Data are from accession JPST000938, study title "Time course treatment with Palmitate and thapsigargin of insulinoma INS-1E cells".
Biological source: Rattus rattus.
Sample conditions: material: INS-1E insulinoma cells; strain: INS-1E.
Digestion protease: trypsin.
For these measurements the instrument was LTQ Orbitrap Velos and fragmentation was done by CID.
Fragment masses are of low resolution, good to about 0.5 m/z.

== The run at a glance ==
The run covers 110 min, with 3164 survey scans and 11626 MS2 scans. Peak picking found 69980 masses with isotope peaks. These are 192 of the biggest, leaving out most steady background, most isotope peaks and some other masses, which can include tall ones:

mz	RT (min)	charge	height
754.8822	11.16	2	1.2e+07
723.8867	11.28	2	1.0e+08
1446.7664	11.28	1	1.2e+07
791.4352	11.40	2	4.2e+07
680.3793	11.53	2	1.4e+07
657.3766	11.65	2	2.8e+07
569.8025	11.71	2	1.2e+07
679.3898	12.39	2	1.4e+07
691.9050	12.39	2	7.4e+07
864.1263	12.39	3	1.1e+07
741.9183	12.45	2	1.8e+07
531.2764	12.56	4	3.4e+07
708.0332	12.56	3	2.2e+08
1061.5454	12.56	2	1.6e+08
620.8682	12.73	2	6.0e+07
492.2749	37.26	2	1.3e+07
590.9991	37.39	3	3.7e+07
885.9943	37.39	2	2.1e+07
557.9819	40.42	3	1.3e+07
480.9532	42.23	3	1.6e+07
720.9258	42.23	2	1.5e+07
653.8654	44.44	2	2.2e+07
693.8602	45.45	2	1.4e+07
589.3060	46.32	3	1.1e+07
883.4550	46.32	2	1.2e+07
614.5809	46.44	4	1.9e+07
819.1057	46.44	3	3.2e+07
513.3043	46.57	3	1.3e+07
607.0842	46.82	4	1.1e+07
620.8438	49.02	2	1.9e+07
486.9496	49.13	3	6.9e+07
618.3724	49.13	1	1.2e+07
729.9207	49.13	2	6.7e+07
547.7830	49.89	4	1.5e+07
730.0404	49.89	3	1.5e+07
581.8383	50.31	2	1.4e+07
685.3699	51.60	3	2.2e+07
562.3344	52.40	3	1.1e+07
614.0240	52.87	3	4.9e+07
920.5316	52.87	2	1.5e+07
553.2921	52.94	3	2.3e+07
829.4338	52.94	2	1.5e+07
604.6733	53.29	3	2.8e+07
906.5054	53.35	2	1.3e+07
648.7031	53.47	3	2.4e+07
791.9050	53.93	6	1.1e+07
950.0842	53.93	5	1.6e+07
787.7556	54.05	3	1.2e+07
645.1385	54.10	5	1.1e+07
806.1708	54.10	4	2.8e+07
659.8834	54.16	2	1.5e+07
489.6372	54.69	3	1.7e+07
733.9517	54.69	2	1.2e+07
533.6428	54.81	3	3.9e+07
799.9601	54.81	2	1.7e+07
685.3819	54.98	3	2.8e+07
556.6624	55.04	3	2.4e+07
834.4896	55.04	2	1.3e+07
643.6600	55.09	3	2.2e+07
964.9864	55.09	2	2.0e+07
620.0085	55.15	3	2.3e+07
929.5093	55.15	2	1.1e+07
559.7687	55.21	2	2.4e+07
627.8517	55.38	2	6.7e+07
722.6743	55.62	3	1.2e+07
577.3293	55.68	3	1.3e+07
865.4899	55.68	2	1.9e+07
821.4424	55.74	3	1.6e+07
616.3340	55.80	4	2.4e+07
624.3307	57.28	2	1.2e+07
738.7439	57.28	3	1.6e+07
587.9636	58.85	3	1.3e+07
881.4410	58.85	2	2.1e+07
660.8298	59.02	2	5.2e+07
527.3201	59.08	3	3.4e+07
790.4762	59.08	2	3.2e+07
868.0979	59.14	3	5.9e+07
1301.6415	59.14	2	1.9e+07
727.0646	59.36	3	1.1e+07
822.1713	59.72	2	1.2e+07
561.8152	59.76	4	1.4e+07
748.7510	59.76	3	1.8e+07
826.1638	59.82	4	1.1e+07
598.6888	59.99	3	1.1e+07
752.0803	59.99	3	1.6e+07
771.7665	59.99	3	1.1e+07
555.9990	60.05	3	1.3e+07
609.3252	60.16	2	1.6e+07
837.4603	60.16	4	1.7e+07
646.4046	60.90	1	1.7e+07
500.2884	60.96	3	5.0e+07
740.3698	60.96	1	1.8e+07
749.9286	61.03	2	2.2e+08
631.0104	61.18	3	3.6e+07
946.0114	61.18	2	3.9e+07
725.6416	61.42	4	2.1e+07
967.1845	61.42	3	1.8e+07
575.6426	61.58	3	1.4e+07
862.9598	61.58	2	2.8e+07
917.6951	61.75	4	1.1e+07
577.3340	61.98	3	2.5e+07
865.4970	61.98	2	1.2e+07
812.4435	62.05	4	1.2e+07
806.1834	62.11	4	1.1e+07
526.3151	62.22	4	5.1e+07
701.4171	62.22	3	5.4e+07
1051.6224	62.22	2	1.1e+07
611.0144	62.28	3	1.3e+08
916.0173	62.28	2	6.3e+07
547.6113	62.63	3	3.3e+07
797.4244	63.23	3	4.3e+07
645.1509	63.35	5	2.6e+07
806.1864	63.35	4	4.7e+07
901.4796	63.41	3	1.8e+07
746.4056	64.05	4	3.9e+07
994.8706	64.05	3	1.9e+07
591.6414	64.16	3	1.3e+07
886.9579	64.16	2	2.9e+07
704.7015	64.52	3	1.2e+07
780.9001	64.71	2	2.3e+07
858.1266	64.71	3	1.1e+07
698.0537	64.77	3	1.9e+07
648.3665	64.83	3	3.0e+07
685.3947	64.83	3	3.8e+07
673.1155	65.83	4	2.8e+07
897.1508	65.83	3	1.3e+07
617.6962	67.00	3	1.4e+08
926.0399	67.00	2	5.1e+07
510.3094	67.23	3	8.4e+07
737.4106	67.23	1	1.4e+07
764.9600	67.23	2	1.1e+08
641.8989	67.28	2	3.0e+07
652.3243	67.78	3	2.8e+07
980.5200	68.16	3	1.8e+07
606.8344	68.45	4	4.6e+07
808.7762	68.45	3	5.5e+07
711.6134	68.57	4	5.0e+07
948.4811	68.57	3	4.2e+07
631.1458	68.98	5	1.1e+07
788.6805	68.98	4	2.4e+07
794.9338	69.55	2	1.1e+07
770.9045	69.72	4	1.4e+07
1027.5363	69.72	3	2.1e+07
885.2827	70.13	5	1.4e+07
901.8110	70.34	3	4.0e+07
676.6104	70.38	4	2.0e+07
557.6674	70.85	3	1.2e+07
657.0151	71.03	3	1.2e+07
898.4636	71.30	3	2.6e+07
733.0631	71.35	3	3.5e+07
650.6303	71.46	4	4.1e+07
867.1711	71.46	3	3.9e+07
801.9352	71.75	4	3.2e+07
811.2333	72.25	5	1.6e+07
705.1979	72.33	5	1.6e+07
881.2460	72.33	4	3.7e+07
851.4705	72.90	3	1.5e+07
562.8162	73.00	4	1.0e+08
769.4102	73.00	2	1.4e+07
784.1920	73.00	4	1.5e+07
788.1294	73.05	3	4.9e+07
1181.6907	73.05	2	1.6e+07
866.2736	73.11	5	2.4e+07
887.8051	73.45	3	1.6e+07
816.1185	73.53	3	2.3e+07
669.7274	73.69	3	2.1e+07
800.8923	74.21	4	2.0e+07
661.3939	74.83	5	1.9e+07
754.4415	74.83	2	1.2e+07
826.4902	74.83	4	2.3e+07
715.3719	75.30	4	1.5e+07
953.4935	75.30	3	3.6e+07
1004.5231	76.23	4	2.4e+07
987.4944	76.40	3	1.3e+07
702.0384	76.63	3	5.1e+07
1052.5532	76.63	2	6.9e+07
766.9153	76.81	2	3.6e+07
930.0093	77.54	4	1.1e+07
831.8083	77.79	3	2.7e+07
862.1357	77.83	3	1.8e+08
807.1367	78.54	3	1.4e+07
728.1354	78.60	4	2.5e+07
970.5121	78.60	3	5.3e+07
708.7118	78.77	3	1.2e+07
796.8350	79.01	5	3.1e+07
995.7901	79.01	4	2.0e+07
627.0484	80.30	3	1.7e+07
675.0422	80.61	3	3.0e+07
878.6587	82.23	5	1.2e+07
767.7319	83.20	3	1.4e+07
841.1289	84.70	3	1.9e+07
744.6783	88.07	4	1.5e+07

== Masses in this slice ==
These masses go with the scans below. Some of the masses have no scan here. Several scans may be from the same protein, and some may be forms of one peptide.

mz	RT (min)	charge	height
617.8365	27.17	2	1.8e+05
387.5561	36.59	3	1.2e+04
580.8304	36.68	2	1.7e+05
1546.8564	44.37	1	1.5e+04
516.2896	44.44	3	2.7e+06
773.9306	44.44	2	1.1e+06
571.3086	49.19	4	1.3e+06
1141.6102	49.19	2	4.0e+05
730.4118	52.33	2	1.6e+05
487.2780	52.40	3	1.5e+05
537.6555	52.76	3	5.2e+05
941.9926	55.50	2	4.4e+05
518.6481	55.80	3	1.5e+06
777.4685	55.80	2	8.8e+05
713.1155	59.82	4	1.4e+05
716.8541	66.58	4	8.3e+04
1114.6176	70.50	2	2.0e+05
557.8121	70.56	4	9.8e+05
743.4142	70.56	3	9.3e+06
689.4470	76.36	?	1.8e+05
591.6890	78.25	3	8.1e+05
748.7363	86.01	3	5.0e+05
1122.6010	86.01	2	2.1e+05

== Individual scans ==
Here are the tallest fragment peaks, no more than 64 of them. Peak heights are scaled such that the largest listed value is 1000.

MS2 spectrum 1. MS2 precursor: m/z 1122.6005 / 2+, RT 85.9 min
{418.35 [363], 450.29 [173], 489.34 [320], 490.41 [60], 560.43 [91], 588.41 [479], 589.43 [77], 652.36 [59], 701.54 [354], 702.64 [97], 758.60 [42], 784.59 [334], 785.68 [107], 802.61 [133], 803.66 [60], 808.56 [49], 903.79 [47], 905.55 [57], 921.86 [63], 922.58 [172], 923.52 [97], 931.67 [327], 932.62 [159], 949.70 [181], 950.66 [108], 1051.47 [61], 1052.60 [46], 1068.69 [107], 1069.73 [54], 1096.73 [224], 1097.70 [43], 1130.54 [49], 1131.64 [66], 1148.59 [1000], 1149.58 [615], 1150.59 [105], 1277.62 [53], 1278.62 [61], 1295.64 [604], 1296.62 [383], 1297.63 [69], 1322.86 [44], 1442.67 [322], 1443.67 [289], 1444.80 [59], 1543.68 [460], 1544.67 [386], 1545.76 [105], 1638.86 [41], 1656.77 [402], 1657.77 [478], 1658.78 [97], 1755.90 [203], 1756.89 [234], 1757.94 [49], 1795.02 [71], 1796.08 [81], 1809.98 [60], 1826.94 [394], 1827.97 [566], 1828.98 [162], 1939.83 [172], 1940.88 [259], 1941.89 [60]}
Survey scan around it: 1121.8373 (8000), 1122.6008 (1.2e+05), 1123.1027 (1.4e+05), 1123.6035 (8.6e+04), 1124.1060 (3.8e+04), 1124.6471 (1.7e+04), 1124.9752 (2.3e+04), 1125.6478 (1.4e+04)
Proposed sequence: [iTRAQ8plex]-IAVLTFFPENGVSDFQR
Match confidence: 99%
Competing matches: n/a
From: Threonine synthase-like 1 (Thnsl1, E9PTK4, Rattus norvegicus)
Explained peaks:
* 450.29 = y3
* 652.36 = y5
* 808.56 = y7
* 922.58 = y8
* 1051.47 = y9
* 1148.59 = y10
* 1295.64 = y11
* 1442.67 = y12
* 1543.68 = y13
* 1656.77 = y14
* 1755.90 = y15
* 1826.94 = y16
* 418.35 = b1
* 489.34 = b2
* 588.41 = b3
* 701.54 = b4
* 802.61 = b5
* 949.70 = b6
* 1096.73 = b7
* 1322.86 = b9
* 1795.02 = b14
* 1130.54 = y10-H2O
* 1131.64 = y10-NH3
* 1277.62 = y11-H2O
* 1278.62 = y11-NH3
* 1638.86 = y14-H2O
* 1809.98 = y16-NH3
* 784.59 = b5-H2O
* 931.67 = b6-H2O
* 560.43 = a3
* 1068.69 = a7
* 490.41 = b2 isotope
* 589.43 = b3 isotope
* 702.64 = b4 isotope
* 785.68 = b5-H2O isotope
* 803.66 = b5 isotope
* 923.52 = y8 isotope
* 932.62 = b6-H2O isotope
* 950.66 = b6 isotope
* 1052.60 = y9 isotope
* 1097.70 = b7 isotope
* 1149.58 = y10 isotope
* 1296.62 = y11 isotope
* 1443.67 = y12 isotope
* 1544.67 = y13 isotope
* 1657.77 = y14 isotope
* 1756.89 = y15 isotope
* 1796.08 = b14 isotope

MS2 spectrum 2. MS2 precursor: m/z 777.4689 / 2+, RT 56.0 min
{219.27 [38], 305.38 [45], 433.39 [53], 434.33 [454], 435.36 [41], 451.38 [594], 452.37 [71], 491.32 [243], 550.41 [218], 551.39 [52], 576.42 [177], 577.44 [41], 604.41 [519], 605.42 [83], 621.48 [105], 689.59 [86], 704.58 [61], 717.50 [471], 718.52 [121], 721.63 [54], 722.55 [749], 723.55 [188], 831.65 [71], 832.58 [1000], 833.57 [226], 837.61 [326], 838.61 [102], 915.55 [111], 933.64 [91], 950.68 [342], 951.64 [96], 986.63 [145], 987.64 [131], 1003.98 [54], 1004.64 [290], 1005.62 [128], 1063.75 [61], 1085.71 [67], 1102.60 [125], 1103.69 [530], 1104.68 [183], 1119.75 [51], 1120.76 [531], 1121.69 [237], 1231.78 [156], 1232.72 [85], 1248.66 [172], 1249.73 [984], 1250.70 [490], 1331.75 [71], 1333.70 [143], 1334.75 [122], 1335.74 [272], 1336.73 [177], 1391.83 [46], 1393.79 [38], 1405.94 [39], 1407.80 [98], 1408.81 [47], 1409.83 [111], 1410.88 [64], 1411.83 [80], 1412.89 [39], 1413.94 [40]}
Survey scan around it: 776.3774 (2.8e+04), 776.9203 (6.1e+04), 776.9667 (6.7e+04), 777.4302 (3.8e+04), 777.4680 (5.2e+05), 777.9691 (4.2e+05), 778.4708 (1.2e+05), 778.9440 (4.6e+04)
Proposed sequence: [iTRAQ8plex]-EGLIDTAVK[iTRAQ8plex]
Match confidence: 99%
Competing matches: n/a
From: DNA-directed RNA polymerase subunit (Polr2a, D4A5A6, Rattus norvegicus)
Explained peaks:
* 451.38 = y1
* 550.41 = y2
* 621.48 = y3
* 722.55 = y4
* 837.61 = y5
* 950.68 = y6
* 1063.75 = y7
* 1120.76 = y8
* 434.33 = b1
* 491.32 = b2
* 604.41 = b3
* 717.50 = b4
* 832.58 = b5
* 1004.64 = b7
* 1103.69 = b8
* 433.39 = y1-H2O
* 704.58 = y4-H2O
* 915.55 = b6-H2O
* 986.63 = b7-H2O
* 1085.71 = b8-H2O
* 576.42 = a3
* 933.64 = b6 or y6-NH3
* 435.36 = b1 isotope
* 452.37 = y1 isotope
* 551.39 = y2 isotope
* 605.42 = b3 isotope
* 718.52 = b4 isotope
* 723.55 = y4 isotope
* 833.57 = b5 isotope
* 838.61 = y5 isotope
* 951.64 = y6 isotope
* 1005.62 = b7 isotope
* 1104.68 = b8 isotope
* 1121.69 = y8 isotope

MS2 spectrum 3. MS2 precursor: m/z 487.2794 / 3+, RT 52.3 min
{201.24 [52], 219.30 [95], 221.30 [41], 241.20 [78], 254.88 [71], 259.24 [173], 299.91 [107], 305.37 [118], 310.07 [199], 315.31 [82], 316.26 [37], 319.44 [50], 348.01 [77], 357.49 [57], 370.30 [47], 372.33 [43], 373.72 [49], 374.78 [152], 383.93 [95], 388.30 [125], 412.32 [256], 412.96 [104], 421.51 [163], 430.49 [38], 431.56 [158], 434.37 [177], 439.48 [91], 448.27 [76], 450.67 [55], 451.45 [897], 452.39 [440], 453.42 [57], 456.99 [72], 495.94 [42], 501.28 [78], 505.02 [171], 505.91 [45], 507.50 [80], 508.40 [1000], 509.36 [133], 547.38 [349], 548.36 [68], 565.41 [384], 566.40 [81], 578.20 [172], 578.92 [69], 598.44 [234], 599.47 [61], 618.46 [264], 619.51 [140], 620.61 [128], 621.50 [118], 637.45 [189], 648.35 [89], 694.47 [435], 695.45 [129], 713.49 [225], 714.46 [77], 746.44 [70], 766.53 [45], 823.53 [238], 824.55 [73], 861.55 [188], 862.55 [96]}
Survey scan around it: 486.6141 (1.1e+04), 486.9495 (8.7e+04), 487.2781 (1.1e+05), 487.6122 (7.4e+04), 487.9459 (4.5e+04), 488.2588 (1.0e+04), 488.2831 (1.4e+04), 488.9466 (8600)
Proposed sequence: [iTRAQ8plex]-FLEEEGK[iTRAQ8plex]
Match confidence: 99%
Competing matches: n/a
From: Threonine synthase-like 1 (Thnsl1, E9PTK4, Rattus norvegicus)
Explained peaks:
* 451.45 = y1
* 508.40 = y2
* 254.88 = y2++
* 637.45 = y3
* 319.44 = y3++
* 766.53 = y4
* 383.93 = y4++
* 448.27 = y5++
* 505.02 = y6++
* 565.41 = b2
* 694.47 = b3
* 823.53 = b4
* 412.32 = b4++
* 434.37 = y1-NH3
* 374.78 = y4-H2O++
* 439.48 = y5-H2O++
* 547.38 = b2-H2O
* 509.36 = y2 isotope
* 548.36 = b2-H2O isotope
* 566.40 = b2 isotope
* 695.45 = b3 isotope
* 824.55 = b4 isotope

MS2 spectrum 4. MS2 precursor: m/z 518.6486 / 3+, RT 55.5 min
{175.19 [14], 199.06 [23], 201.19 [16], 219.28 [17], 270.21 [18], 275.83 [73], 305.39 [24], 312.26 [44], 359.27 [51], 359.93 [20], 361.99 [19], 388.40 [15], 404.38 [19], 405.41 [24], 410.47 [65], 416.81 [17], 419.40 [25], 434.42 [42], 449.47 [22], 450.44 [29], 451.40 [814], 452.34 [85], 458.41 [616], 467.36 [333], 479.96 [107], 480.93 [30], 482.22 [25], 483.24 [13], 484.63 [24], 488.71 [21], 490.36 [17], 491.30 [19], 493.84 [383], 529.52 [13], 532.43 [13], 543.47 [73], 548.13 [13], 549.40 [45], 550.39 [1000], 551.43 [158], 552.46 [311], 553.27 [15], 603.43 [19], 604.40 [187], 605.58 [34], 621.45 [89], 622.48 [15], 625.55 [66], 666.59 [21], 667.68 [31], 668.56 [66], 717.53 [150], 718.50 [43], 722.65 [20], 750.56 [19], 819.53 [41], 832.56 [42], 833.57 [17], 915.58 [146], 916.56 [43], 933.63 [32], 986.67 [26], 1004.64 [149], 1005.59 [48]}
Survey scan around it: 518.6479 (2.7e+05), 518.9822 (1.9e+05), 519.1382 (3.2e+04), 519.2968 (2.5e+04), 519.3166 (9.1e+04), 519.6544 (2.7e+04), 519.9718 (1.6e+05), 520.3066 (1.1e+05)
Same neutral mass as scan 2, in a different charge state and at about the same time. The peaks in common include that scan's b3, b4, b5, b7, y1, y2, y3 and y4.
Proposed sequence: [iTRAQ8plex]-EGLIDTAVK[iTRAQ8plex]
Match confidence: 99%
Competing matches: n/a
From: DNA-directed RNA polymerase subunit (Polr2a, D4A5A6, Rattus norvegicus)
Explained peaks:
* 451.40 = y1
* 550.39 = y2
* 275.83 = y2++
* 621.45 = y3
* 722.65 = y4
* 419.40 = y5++
* 604.40 = b3
* 717.53 = b4
* 359.27 = b4++
* 832.56 = b5
* 467.36 = b6++
* 1004.64 = b7
* 552.46 = b8++
* 819.53 = y5-H2O
* 915.58 = b6-H2O
* 458.41 = b6-H2O++
* 986.67 = b7-H2O
* 493.84 = b7-H2O++
* 543.47 = b8-H2O++
* 452.34 = y1 isotope
* 551.43 = y2 isotope
* 605.58 = b3 isotope
* 622.48 = y3 isotope
* 718.50 = b4 isotope
* 833.57 = b5 isotope
* 916.56 = b6-H2O isotope
* 1005.59 = b7 isotope

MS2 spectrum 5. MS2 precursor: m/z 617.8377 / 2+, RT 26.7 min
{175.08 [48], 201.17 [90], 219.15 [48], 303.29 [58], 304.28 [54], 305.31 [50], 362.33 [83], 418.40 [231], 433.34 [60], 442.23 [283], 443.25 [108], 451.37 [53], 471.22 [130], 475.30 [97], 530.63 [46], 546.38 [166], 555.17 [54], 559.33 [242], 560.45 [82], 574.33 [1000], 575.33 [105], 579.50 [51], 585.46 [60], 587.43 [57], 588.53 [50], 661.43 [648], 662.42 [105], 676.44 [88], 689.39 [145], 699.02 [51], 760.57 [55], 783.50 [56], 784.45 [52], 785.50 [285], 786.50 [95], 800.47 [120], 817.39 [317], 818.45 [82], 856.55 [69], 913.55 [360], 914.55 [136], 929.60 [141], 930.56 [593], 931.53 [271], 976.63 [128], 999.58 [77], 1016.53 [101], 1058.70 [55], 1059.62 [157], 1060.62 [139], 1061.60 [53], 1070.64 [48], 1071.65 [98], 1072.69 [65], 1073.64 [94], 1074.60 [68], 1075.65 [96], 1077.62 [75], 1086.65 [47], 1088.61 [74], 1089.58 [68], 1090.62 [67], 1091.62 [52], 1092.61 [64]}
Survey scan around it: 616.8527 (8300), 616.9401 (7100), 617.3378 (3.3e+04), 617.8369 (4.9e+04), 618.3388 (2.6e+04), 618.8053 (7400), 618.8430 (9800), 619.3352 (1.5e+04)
Proposed sequence: [iTRAQ8plex]-LQDVGNER
Match confidence: 98%
Competing matches: n/a
From: Threonine synthase-like 1 (Thnsl1, E9PTK4, Rattus norvegicus)
Explained peaks:
* 175.08 = y1
* 475.30 = y4
* 574.33 = y5
* 689.39 = y6
* 817.39 = y7
* 418.40 = b1
* 546.38 = b2
* 661.43 = b3
* 760.57 = b4
* 1060.62 = b7
* 800.47 = b5-NH3
* 913.55 = b6-H2O
* 575.33 = y5 isotope
* 662.42 = b3 isotope
* 818.45 = y7 isotope
* 1061.60 = b7 isotope

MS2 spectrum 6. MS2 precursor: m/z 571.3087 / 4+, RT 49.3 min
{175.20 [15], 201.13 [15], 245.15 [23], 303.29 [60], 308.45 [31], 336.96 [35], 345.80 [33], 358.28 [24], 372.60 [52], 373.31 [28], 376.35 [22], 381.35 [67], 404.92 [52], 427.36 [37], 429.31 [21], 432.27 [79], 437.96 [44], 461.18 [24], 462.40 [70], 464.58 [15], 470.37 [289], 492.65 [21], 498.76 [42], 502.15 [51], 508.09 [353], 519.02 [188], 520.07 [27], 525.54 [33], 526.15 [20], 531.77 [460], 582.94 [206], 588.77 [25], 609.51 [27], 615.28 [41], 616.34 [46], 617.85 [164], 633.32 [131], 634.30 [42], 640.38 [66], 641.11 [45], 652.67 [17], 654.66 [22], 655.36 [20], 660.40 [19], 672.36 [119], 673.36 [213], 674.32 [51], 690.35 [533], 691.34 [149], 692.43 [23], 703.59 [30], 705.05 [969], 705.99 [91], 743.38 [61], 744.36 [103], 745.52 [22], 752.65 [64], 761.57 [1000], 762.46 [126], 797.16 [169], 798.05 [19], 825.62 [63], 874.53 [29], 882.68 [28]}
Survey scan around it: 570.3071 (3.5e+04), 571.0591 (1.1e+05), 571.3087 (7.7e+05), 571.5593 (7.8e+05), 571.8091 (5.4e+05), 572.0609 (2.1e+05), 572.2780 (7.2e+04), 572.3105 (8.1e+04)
Proposed sequence: [iTRAQ8plex]-AK[iTRAQ8plex]DLQDELAGNSEQR
Match confidence: 99%
Competing matches: n/a
From: Structural maintenance of chromosomes protein 3 (Smc3, P97690, Rattus norvegicus)
Explained peaks:
* 175.20 = y1
* 303.29 = y2
* 432.27 = y3
* 633.32 = y5
* 690.35 = y6
* 381.35 = y7++
* 874.53 = y8
* 437.96 = y8++
* 376.35 = b1
* 519.02 = b4++
* 582.94 = b5++
* 705.05 = b7++
* 761.57 = b8++
* 797.16 = b9++
* 825.62 = b10++
* 882.68 = b11++
* 616.34 = y5-NH3
* 672.36 = y6-H2O
* 673.36 = y6-NH3
* 743.38 = y7-H2O
* 744.36 = y7-NH3
* 634.30 = y5 isotope
* 674.32 = y6-NH3 isotope
* 691.34 = y6 isotope
* 745.52 = y7-NH3 isotope

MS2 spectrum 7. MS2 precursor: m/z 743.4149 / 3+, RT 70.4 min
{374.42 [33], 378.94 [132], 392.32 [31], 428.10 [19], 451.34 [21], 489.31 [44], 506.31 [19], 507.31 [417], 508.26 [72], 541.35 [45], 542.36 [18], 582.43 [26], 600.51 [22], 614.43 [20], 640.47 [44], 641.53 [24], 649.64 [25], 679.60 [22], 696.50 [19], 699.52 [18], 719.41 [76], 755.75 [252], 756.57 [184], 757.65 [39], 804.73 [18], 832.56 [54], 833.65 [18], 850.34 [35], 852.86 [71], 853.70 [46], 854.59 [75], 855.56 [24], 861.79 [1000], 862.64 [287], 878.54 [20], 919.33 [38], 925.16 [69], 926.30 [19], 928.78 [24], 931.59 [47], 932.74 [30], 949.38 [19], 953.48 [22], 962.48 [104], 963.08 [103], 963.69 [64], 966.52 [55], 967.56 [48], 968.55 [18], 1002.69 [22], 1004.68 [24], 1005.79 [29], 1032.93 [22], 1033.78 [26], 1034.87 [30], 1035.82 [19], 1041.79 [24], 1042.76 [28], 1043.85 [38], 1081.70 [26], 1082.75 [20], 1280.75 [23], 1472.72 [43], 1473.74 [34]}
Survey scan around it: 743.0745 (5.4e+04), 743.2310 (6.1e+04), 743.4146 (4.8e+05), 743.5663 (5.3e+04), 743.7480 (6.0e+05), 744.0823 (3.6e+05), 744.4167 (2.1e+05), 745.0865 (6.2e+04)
Proposed sequence: [iTRAQ8plex]-SDPDLVAQNIDVVLNRR
Match confidence: 90%
Competing matches: n/a
From: Nuclear RNA export factor 1 (Nxf1, O88984, Rattus norvegicus)
Explained peaks:
* 756.57 = y6
* 378.94 = y6++
* 649.64 = y11++
* 755.75 = y13++
* 861.79 = y15++
* 392.32 = b1
* 507.31 = b2
* 719.41 = b4
* 832.56 = b5
* 931.59 = b6
* 1002.69 = b7
* 679.60 = b10++
* 1472.72 = b11
* 854.59 = y7-NH3
* 1081.70 = y9-NH3
* 1280.75 = y11-NH3
* 489.31 = b2-H2O
* 508.26 = b2 isotope
* 757.65 = y6 isotope
* 833.65 = b5 isotope
* 855.56 = y7-NH3 isotope
* 932.74 = b6 isotope
* 1082.75 = y9-NH3 isotope
* 1473.74 = b11 isotope

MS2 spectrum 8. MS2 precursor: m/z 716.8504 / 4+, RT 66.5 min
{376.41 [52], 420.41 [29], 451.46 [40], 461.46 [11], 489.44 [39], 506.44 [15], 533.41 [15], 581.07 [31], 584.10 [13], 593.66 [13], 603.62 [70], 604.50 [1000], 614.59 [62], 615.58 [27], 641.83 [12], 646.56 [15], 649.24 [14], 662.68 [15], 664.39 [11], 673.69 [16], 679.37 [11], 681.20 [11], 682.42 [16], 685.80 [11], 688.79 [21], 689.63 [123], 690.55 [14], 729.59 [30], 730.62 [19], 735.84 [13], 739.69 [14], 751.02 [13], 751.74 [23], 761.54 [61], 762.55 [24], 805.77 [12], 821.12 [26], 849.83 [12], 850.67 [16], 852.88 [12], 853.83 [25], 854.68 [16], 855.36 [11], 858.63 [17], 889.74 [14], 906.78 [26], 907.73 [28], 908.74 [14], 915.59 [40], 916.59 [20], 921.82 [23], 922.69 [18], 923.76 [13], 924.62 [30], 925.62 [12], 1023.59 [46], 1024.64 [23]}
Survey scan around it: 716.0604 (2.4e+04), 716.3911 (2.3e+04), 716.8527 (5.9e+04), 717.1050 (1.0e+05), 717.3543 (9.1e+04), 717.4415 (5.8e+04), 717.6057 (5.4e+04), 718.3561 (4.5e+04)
Proposed sequence: [iTRAQ8plex]-DLIDYVHYM[Oxidation]VENHGEDYK[iTRAQ8plex]
Match confidence: 90%
Competing matches: n/a
From: Nucleolar protein 16 (Nop16, Q1RP77, Rattus norvegicus)
Explained peaks:
* 451.46 = y1
* 614.59 = y2
* 729.59 = y3
* 915.59 = y5
* 420.41 = b1
* 761.54 = b4
* 924.62 = b5
* 1023.59 = b6
* 581.07 = b7++
* 689.63 = y9-NH3++
* 615.58 = y2 isotope
* 916.59 = y5 isotope
* 925.62 = b5 isotope
* 1024.64 = b6 isotope

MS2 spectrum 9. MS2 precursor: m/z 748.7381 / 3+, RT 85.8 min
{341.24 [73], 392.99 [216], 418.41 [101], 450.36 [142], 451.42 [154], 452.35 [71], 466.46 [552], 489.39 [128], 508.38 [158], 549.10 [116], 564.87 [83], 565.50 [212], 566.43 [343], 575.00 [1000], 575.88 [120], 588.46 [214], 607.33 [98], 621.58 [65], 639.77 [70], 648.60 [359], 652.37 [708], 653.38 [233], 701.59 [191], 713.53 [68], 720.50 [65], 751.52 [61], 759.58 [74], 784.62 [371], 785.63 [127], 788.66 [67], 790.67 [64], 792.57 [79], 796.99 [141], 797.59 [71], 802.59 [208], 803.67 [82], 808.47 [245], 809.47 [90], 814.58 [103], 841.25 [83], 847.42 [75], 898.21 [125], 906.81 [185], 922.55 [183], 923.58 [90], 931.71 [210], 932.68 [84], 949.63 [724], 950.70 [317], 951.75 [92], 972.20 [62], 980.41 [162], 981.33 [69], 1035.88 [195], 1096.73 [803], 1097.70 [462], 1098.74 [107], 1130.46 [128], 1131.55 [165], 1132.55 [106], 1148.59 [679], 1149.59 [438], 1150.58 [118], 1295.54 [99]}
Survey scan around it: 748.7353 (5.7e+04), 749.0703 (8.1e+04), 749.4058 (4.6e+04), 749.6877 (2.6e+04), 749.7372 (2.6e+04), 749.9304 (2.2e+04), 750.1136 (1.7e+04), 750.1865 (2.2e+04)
The same neutral mass as scan 1, in a different charge state and at about the same time. The peaks in common include scan 1's b6, b7, y3, y5, y7, y8, y10 and y11.
Proposed sequence: [iTRAQ8plex]-IAVLTFFPENGVSDFQR
Match confidence: 99%
Competing matches: n/a
From: Threonine synthase-like 1 (Thnsl1, E9PTK4, Rattus norvegicus)
Explained peaks:
* 450.36 = y3
* 652.37 = y5
* 751.52 = y6
* 808.47 = y7
* 922.55 = y8
* 1148.59 = y10
* 575.00 = y10++
* 1295.54 = y11
* 648.60 = y11++
* 418.41 = b1
* 489.39 = b2
* 588.46 = b3
* 701.59 = b4
* 802.59 = b5
* 949.63 = b6
* 1096.73 = b7
* 549.10 = b7++
* 796.99 = b12++
* 898.21 = b14++
* 1035.88 = b16++
* 1131.55 = y10-NH3
* 784.62 = b5-H2O
* 931.71 = b6-H2O
* 653.38 = y5 isotope
* 785.63 = b5-H2O isotope
* 803.67 = b5 isotope
* 809.47 = y7 isotope
* 923.58 = y8 isotope
* 932.68 = b6-H2O isotope
* 950.70 = b6 isotope
* 1097.70 = b7 isotope
* 1132.55 = y10-NH3 isotope
* 1149.59 = y10 isotope

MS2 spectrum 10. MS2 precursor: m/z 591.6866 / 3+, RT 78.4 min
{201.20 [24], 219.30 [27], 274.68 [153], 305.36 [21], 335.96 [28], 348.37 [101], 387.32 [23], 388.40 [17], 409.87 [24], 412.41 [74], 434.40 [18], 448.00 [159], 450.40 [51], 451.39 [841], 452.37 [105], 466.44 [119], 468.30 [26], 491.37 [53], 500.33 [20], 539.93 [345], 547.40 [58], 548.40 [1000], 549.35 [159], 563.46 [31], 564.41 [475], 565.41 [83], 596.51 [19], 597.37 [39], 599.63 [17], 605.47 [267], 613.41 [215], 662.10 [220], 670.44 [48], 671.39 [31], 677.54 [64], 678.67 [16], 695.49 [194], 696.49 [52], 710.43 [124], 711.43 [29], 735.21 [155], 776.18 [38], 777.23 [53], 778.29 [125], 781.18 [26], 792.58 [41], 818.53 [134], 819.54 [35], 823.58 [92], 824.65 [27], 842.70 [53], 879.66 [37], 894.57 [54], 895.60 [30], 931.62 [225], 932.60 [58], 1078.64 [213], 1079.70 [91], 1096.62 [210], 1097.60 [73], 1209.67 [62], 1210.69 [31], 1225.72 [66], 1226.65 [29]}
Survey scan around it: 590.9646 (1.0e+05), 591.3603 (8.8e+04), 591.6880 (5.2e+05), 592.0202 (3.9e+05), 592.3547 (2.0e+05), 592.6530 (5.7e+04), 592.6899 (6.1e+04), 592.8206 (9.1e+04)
Proposed sequence: [iTRAQ8plex]-YEILASDLLK[iTRAQ8plex]
Match confidence: 90%
Competing matches: n/a
From: UDP-glucuronosyltransferase 1A6 (Ugt1a6, P08430, Rattus norvegicus)
Explained peaks:
* 451.39 = y1
* 564.41 = y2
* 677.54 = y3
* 792.58 = y4
* 879.66 = y5
* 468.30 = b1
* 597.37 = b2
* 710.43 = b3
* 823.58 = b4
* 894.57 = b5
* 448.00 = b5++
* 491.37 = b6++
* 1096.62 = b7
* 548.40 = b7++
* 1209.67 = b8
* 605.47 = b8++
* 662.10 = b9++
* 547.40 = y2-NH3
* 1078.64 = b7-H2O
* 539.93 = b7-H2O++
* 452.37 = y1 isotope
* 565.41 = y2 isotope
* 678.67 = y3 isotope
* 711.43 = b3 isotope
* 824.65 = b4 isotope
* 895.60 = b5 isotope
* 1079.70 = b7-H2O isotope
* 1097.60 = b7 isotope
* 1210.69 = b8 isotope

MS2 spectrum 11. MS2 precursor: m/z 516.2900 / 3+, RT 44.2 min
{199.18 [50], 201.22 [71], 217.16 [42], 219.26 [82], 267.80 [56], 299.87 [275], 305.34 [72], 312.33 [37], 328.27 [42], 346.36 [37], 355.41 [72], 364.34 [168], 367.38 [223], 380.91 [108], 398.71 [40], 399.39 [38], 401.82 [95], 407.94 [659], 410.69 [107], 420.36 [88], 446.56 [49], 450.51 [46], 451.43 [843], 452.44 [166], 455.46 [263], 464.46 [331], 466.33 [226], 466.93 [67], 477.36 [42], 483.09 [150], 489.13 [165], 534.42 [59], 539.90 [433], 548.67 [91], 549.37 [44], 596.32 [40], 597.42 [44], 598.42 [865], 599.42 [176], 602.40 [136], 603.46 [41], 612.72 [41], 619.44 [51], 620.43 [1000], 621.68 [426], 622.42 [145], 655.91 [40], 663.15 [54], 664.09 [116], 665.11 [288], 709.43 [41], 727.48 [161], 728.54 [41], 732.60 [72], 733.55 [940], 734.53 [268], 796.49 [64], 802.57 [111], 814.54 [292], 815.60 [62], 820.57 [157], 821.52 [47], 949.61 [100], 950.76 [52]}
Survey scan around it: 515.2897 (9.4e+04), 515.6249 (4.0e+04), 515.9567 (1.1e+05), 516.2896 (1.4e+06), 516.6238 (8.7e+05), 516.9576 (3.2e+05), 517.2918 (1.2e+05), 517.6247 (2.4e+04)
Proposed sequence: [iTRAQ8plex]-DSILSEM[Oxidation]K[iTRAQ8plex]
Match confidence: 99%
Competing matches: n/a
From: a variant or close relative of Structural maintenance of chromosomes protein 3 (Smc3, P97690, Rattus norvegicus)
Explained peaks:
* 451.43 = y1
* 598.42 = y2
* 299.87 = y2++
* 727.48 = y3
* 364.34 = y3++
* 814.54 = y4
* 407.94 = y4++
* 464.46 = y5++
* 420.36 = b1
* 620.43 = b3
* 733.55 = b4
* 367.38 = b4++
* 820.57 = b5
* 410.69 = b5++
* 949.61 = b6
* 709.43 = y3-H2O
* 796.49 = y4-H2O
* 455.46 = y5-H2O++
* 602.40 = b3-H2O
* 802.57 = b5-H2O
* 401.82 = b5-H2O++
* 466.33 = b6-H2O++
* 539.90 = b7-H2O++
* 452.44 = y1 isotope
* 599.42 = y2 isotope
* 603.46 = b3-H2O isotope
* 728.54 = y3 isotope
* 734.53 = b4 isotope
* 815.60 = y4 isotope
* 821.52 = b5 isotope
* 950.76 = b6 isotope

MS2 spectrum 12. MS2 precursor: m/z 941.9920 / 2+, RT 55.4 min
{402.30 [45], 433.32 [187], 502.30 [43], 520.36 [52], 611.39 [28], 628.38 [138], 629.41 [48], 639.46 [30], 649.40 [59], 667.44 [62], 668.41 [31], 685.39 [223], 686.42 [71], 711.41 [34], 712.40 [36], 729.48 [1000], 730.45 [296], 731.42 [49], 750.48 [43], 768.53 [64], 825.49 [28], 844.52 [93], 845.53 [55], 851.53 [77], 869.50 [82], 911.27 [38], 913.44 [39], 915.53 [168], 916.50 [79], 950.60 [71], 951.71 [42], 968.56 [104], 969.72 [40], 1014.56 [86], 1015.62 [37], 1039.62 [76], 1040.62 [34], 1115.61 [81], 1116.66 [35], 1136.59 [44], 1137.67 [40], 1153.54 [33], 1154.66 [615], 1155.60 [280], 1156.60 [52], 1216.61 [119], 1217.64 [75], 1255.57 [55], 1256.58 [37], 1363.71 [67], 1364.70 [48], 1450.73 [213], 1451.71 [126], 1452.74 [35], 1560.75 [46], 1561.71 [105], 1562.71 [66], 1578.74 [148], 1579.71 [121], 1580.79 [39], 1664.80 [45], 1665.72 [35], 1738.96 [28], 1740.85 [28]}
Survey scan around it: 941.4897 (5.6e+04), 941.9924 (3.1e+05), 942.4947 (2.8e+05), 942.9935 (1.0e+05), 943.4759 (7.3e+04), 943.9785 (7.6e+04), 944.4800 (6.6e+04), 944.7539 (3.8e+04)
Proposed sequence: [iTRAQ8plex]-QSFTTVADTPENLR
Match confidence: 99%
Competing matches: n/a
From: Lasp-2 (Nebl, A6JM82, Rattus norvegicus)
Explained peaks:
* 402.30 = y3
* 628.38 = y5
* 729.48 = y6
* 844.52 = y7
* 915.53 = y8
* 1014.56 = y9
* 1115.61 = y10
* 1216.61 = y11
* 1363.71 = y12
* 1450.73 = y13
* 433.32 = b1
* 520.36 = b2
* 667.44 = b3
* 768.53 = b4
* 869.50 = b5
* 968.56 = b6
* 1039.62 = b7
* 1154.66 = b8
* 1255.57 = b9
* 611.39 = y5-NH3
* 711.41 = y6-H2O
* 712.40 = y6-NH3
* 502.30 = b2-H2O
* 649.40 = b3-H2O
* 750.48 = b4-H2O
* 851.53 = b5-H2O
* 950.60 = b6-H2O
* 1136.59 = b8-H2O
* 1578.74 = b12-NH3
* 639.46 = a3
* 629.41 = y5 isotope
* 668.41 = b3 isotope
* 730.45 = y6 isotope
* 845.53 = y7 isotope
* 916.50 = y8 isotope
* 951.71 = b6-H2O isotope
* 969.72 = b6 isotope
* 1015.62 = y9 isotope
* 1040.62 = b7 isotope
* 1116.66 = y10 isotope
* 1155.60 = b8 isotope
* 1217.64 = y11 isotope
* 1256.58 = b9 isotope
* 1364.70 = y12 isotope
* 1451.71 = y13 isotope
* 1579.71 = b12-NH3 isotope

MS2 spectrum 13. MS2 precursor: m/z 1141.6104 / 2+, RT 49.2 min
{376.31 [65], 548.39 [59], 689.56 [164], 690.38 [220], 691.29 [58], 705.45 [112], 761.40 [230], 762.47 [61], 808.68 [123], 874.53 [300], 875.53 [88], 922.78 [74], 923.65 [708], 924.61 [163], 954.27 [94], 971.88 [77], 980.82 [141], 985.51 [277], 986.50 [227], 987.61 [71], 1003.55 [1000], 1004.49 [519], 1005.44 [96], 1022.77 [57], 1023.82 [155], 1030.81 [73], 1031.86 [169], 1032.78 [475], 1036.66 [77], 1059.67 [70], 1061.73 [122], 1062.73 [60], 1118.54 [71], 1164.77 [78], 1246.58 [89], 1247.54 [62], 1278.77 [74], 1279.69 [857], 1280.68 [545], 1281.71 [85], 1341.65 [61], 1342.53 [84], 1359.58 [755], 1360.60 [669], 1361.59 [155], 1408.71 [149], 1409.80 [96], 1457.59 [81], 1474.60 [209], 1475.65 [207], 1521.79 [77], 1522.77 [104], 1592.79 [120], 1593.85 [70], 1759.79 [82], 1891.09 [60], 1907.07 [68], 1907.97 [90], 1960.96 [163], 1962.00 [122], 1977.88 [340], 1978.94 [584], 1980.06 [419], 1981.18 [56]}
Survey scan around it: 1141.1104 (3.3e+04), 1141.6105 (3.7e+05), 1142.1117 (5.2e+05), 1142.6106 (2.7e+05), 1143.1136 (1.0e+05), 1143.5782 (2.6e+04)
Same neutral mass as scan 6, at another charge and at about the same time. The peaks in common include scan 6's b1, y6 and y8.
Proposed sequence: [iTRAQ8plex]-AK[iTRAQ8plex]DLQDELAGNSEQR
Match confidence: 99%
Competing matches: n/a
From: Structural maintenance of chromosomes protein 3 (Smc3, P97690, Rattus norvegicus)
Explained peaks:
* 690.38 = y6
* 761.40 = y7
* 874.53 = y8
* 1003.55 = y9
* 1118.54 = y10
* 1246.58 = y11
* 1359.58 = y12
* 1474.60 = y13
* 1907.07 = y14
* 954.27 = y14++
* 376.31 = b1
* 808.68 = b2
* 923.65 = b3
* 1036.66 = b4
* 1164.77 = b5
* 1279.69 = b6
* 1408.71 = b7
* 1521.79 = b8
* 1592.79 = b9
* 985.51 = y9-H2O
* 1341.65 = y12-H2O
* 1342.53 = y12-NH3
* 1457.59 = y13-NH3
* 691.29 = y6 isotope
* 762.47 = y7 isotope
* 875.53 = y8 isotope
* 924.61 = b3 isotope
* 1004.49 = y9 isotope
* 1247.54 = y11 isotope
* 1280.68 = b6 isotope
* 1360.60 = y12 isotope
* 1409.80 = b7 isotope
* 1475.65 = y13 isotope
* 1593.85 = b9 isotope
* 1907.97 = y14 isotope

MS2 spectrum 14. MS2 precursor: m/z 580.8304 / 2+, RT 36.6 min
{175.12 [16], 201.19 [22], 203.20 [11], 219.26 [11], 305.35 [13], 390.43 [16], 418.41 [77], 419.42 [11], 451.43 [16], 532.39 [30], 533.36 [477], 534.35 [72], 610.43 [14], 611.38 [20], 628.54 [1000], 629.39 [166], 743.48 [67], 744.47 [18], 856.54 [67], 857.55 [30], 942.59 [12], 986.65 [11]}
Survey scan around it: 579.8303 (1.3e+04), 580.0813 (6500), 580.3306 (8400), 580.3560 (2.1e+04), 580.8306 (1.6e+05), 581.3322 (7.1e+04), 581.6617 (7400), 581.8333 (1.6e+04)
Proposed sequence: [iTRAQ8plex]-IDPINER
Match confidence: 98%
Competing matches: n/a
From: Ataxin-3 (Atxn3, O35815, Rattus norvegicus)
Explained peaks:
* 175.12 = y1
* 628.54 = y5
* 533.36 = b2
* 986.65 = b6
* 610.43 = y5-H2O
* 611.38 = y5-NH3
* 390.43 = a1
* 534.35 = b2 isotope
* 629.39 = y5 isotope

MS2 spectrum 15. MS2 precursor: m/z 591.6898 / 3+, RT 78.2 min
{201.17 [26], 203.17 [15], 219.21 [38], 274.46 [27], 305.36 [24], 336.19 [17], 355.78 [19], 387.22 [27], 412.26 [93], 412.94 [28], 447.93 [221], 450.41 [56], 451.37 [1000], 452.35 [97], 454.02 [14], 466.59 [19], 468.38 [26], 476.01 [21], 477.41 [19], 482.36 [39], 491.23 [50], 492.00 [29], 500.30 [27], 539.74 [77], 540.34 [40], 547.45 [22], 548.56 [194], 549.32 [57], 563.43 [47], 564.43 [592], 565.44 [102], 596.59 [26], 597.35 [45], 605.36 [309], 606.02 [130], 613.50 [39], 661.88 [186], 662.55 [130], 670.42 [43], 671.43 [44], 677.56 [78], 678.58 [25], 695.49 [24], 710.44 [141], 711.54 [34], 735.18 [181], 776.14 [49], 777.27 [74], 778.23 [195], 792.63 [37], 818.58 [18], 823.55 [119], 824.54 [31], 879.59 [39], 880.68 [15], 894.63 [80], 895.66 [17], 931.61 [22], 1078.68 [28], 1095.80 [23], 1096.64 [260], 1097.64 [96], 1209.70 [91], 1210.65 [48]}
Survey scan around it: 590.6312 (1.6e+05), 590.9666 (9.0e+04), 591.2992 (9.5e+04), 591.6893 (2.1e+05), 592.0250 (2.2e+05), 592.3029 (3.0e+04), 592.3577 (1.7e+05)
The same precursor as scan 10 and at about the same time. Recurring here: scan 10's b8, b8++, b9++, y1, y2, y3, y4 and y5.
Proposed sequence: [iTRAQ8plex]-YEILASDLLK[iTRAQ8plex]
Match confidence: 99%
Competing matches: n/a
From: UDP-glucuronosyltransferase 1A6 (Ugt1a6, P08430, Rattus norvegicus)
Explained peaks:
* 451.37 = y1
* 564.43 = y2
* 677.56 = y3
* 792.63 = y4
* 879.59 = y5
* 476.01 = y6++
* 468.38 = b1
* 597.35 = b2
* 710.44 = b3
* 823.55 = b4
* 412.26 = b4++
* 894.63 = b5
* 447.93 = b5++
* 491.23 = b6++
* 1096.64 = b7
* 1209.70 = b8
* 605.36 = b8++
* 661.88 = b9++
* 547.45 = y2-NH3
* 482.36 = b6-H2O++
* 1078.68 = b7-H2O
* 452.35 = y1 isotope
* 565.44 = y2 isotope
* 678.58 = y3 isotope
* 711.54 = b3 isotope
* 824.54 = b4 isotope
* 880.68 = y5 isotope
* 895.66 = b5 isotope
* 1097.64 = b7 isotope
* 1210.65 = b8 isotope

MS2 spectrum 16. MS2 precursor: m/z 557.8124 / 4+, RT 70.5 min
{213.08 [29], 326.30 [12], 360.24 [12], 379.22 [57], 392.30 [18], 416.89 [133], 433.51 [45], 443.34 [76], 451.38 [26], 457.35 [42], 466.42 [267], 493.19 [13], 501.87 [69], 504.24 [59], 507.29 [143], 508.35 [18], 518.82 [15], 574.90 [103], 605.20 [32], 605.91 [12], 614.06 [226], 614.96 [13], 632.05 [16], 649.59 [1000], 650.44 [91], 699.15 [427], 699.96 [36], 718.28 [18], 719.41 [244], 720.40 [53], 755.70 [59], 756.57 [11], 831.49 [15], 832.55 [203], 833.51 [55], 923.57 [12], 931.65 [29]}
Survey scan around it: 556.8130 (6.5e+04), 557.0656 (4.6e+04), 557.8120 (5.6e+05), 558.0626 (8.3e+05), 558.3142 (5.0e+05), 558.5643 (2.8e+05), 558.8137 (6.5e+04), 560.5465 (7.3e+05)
The same neutral mass as scan 7, at another charge and at about the same time. The peaks in common include scan 7's b2, b4, b5, b6, y11++ and y13++.
Proposed sequence: [iTRAQ8plex]-SDPDLVAQNIDVVLNRR
Match confidence: 99%
Competing matches: n/a
From: Nuclear RNA export factor 1 (Nxf1, O88984, Rattus norvegicus)
Explained peaks:
* 649.59 = y11++
* 433.51 = y11+++
* 699.15 = y12++
* 755.70 = y13++
* 504.24 = y13+++
* 574.90 = y15+++
* 507.29 = b2
* 719.41 = b4
* 832.55 = b5
* 416.89 = b5++
* 931.65 = b6
* 501.87 = b7++
* 466.42 = y12+++ or b6++
* 614.06 = y10++ or b9-H2O++
* 508.35 = b2 isotope
* 720.40 = b4 isotope
* 833.51 = b5 isotope

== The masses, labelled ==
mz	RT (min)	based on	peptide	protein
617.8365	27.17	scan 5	[iTRAQ8plex]-LQDVGNER	Thnsl1
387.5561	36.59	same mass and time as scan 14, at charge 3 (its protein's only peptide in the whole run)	[iTRAQ8plex]-IDPINER	Atxn3 (rests on one peptide)
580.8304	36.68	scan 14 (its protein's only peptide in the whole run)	[iTRAQ8plex]-IDPINER	Atxn3 (rests on one peptide)
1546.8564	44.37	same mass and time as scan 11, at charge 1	[iTRAQ8plex]-DSILSEM[Oxidation]K[iTRAQ8plex]	a variant or close relative of Smc3
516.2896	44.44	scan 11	[iTRAQ8plex]-DSILSEM[Oxidation]K[iTRAQ8plex]	a variant or close relative of Smc3
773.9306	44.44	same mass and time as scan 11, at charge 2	[iTRAQ8plex]-DSILSEM[Oxidation]K[iTRAQ8plex]	a variant or close relative of Smc3
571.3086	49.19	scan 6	[iTRAQ8plex]-AK[iTRAQ8plex]DLQDELAGNSEQR	Smc3
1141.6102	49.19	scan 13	[iTRAQ8plex]-AK[iTRAQ8plex]DLQDELAGNSEQR	Smc3
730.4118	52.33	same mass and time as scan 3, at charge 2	[iTRAQ8plex]-FLEEEGK[iTRAQ8plex]	Thnsl1
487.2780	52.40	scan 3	[iTRAQ8plex]-FLEEEGK[iTRAQ8plex]	Thnsl1
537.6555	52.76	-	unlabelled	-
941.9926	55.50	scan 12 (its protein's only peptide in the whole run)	[iTRAQ8plex]-QSFTTVADTPENLR	Nebl (rests on one peptide)
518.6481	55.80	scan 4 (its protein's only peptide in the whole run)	[iTRAQ8plex]-EGLIDTAVK[iTRAQ8plex]	Polr2a (rests on one peptide)
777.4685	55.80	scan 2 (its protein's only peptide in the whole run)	[iTRAQ8plex]-EGLIDTAVK[iTRAQ8plex]	Polr2a (rests on one peptide)
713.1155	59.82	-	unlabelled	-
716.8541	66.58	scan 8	[iTRAQ8plex]-DLIDYVHYM[Oxidation]VENHGEDYK[iTRAQ8plex]	Nop16
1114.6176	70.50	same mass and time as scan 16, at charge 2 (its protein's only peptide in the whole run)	[iTRAQ8plex]-SDPDLVAQNIDVVLNRR	Nxf1 (rests on one peptide)
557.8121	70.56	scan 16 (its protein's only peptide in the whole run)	[iTRAQ8plex]-SDPDLVAQNIDVVLNRR	Nxf1 (rests on one peptide)
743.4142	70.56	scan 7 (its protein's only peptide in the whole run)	[iTRAQ8plex]-SDPDLVAQNIDVVLNRR	Nxf1 (rests on one peptide)
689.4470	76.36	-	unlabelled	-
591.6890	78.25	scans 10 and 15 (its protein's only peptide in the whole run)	[iTRAQ8plex]-YEILASDLLK[iTRAQ8plex]	Ugt1a6 (rests on one peptide)
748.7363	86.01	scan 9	[iTRAQ8plex]-IAVLTFFPENGVSDFQR	Thnsl1
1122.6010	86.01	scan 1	[iTRAQ8plex]-IAVLTFFPENGVSDFQR	Thnsl1

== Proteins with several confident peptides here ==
- Scans 1, 3, 5 and 9: 3 peptides of Threonine synthase-like 1 (Thnsl1, E9PTK4, Rattus norvegicus). These scans cover residues 103-117 and 401-417 of its 745 residues.
- Scans 6, 11 and 13: 2 peptides of Structural maintenance of chromosomes protein 3 (Smc3, P97690, Rattus norvegicus) or of its close relatives.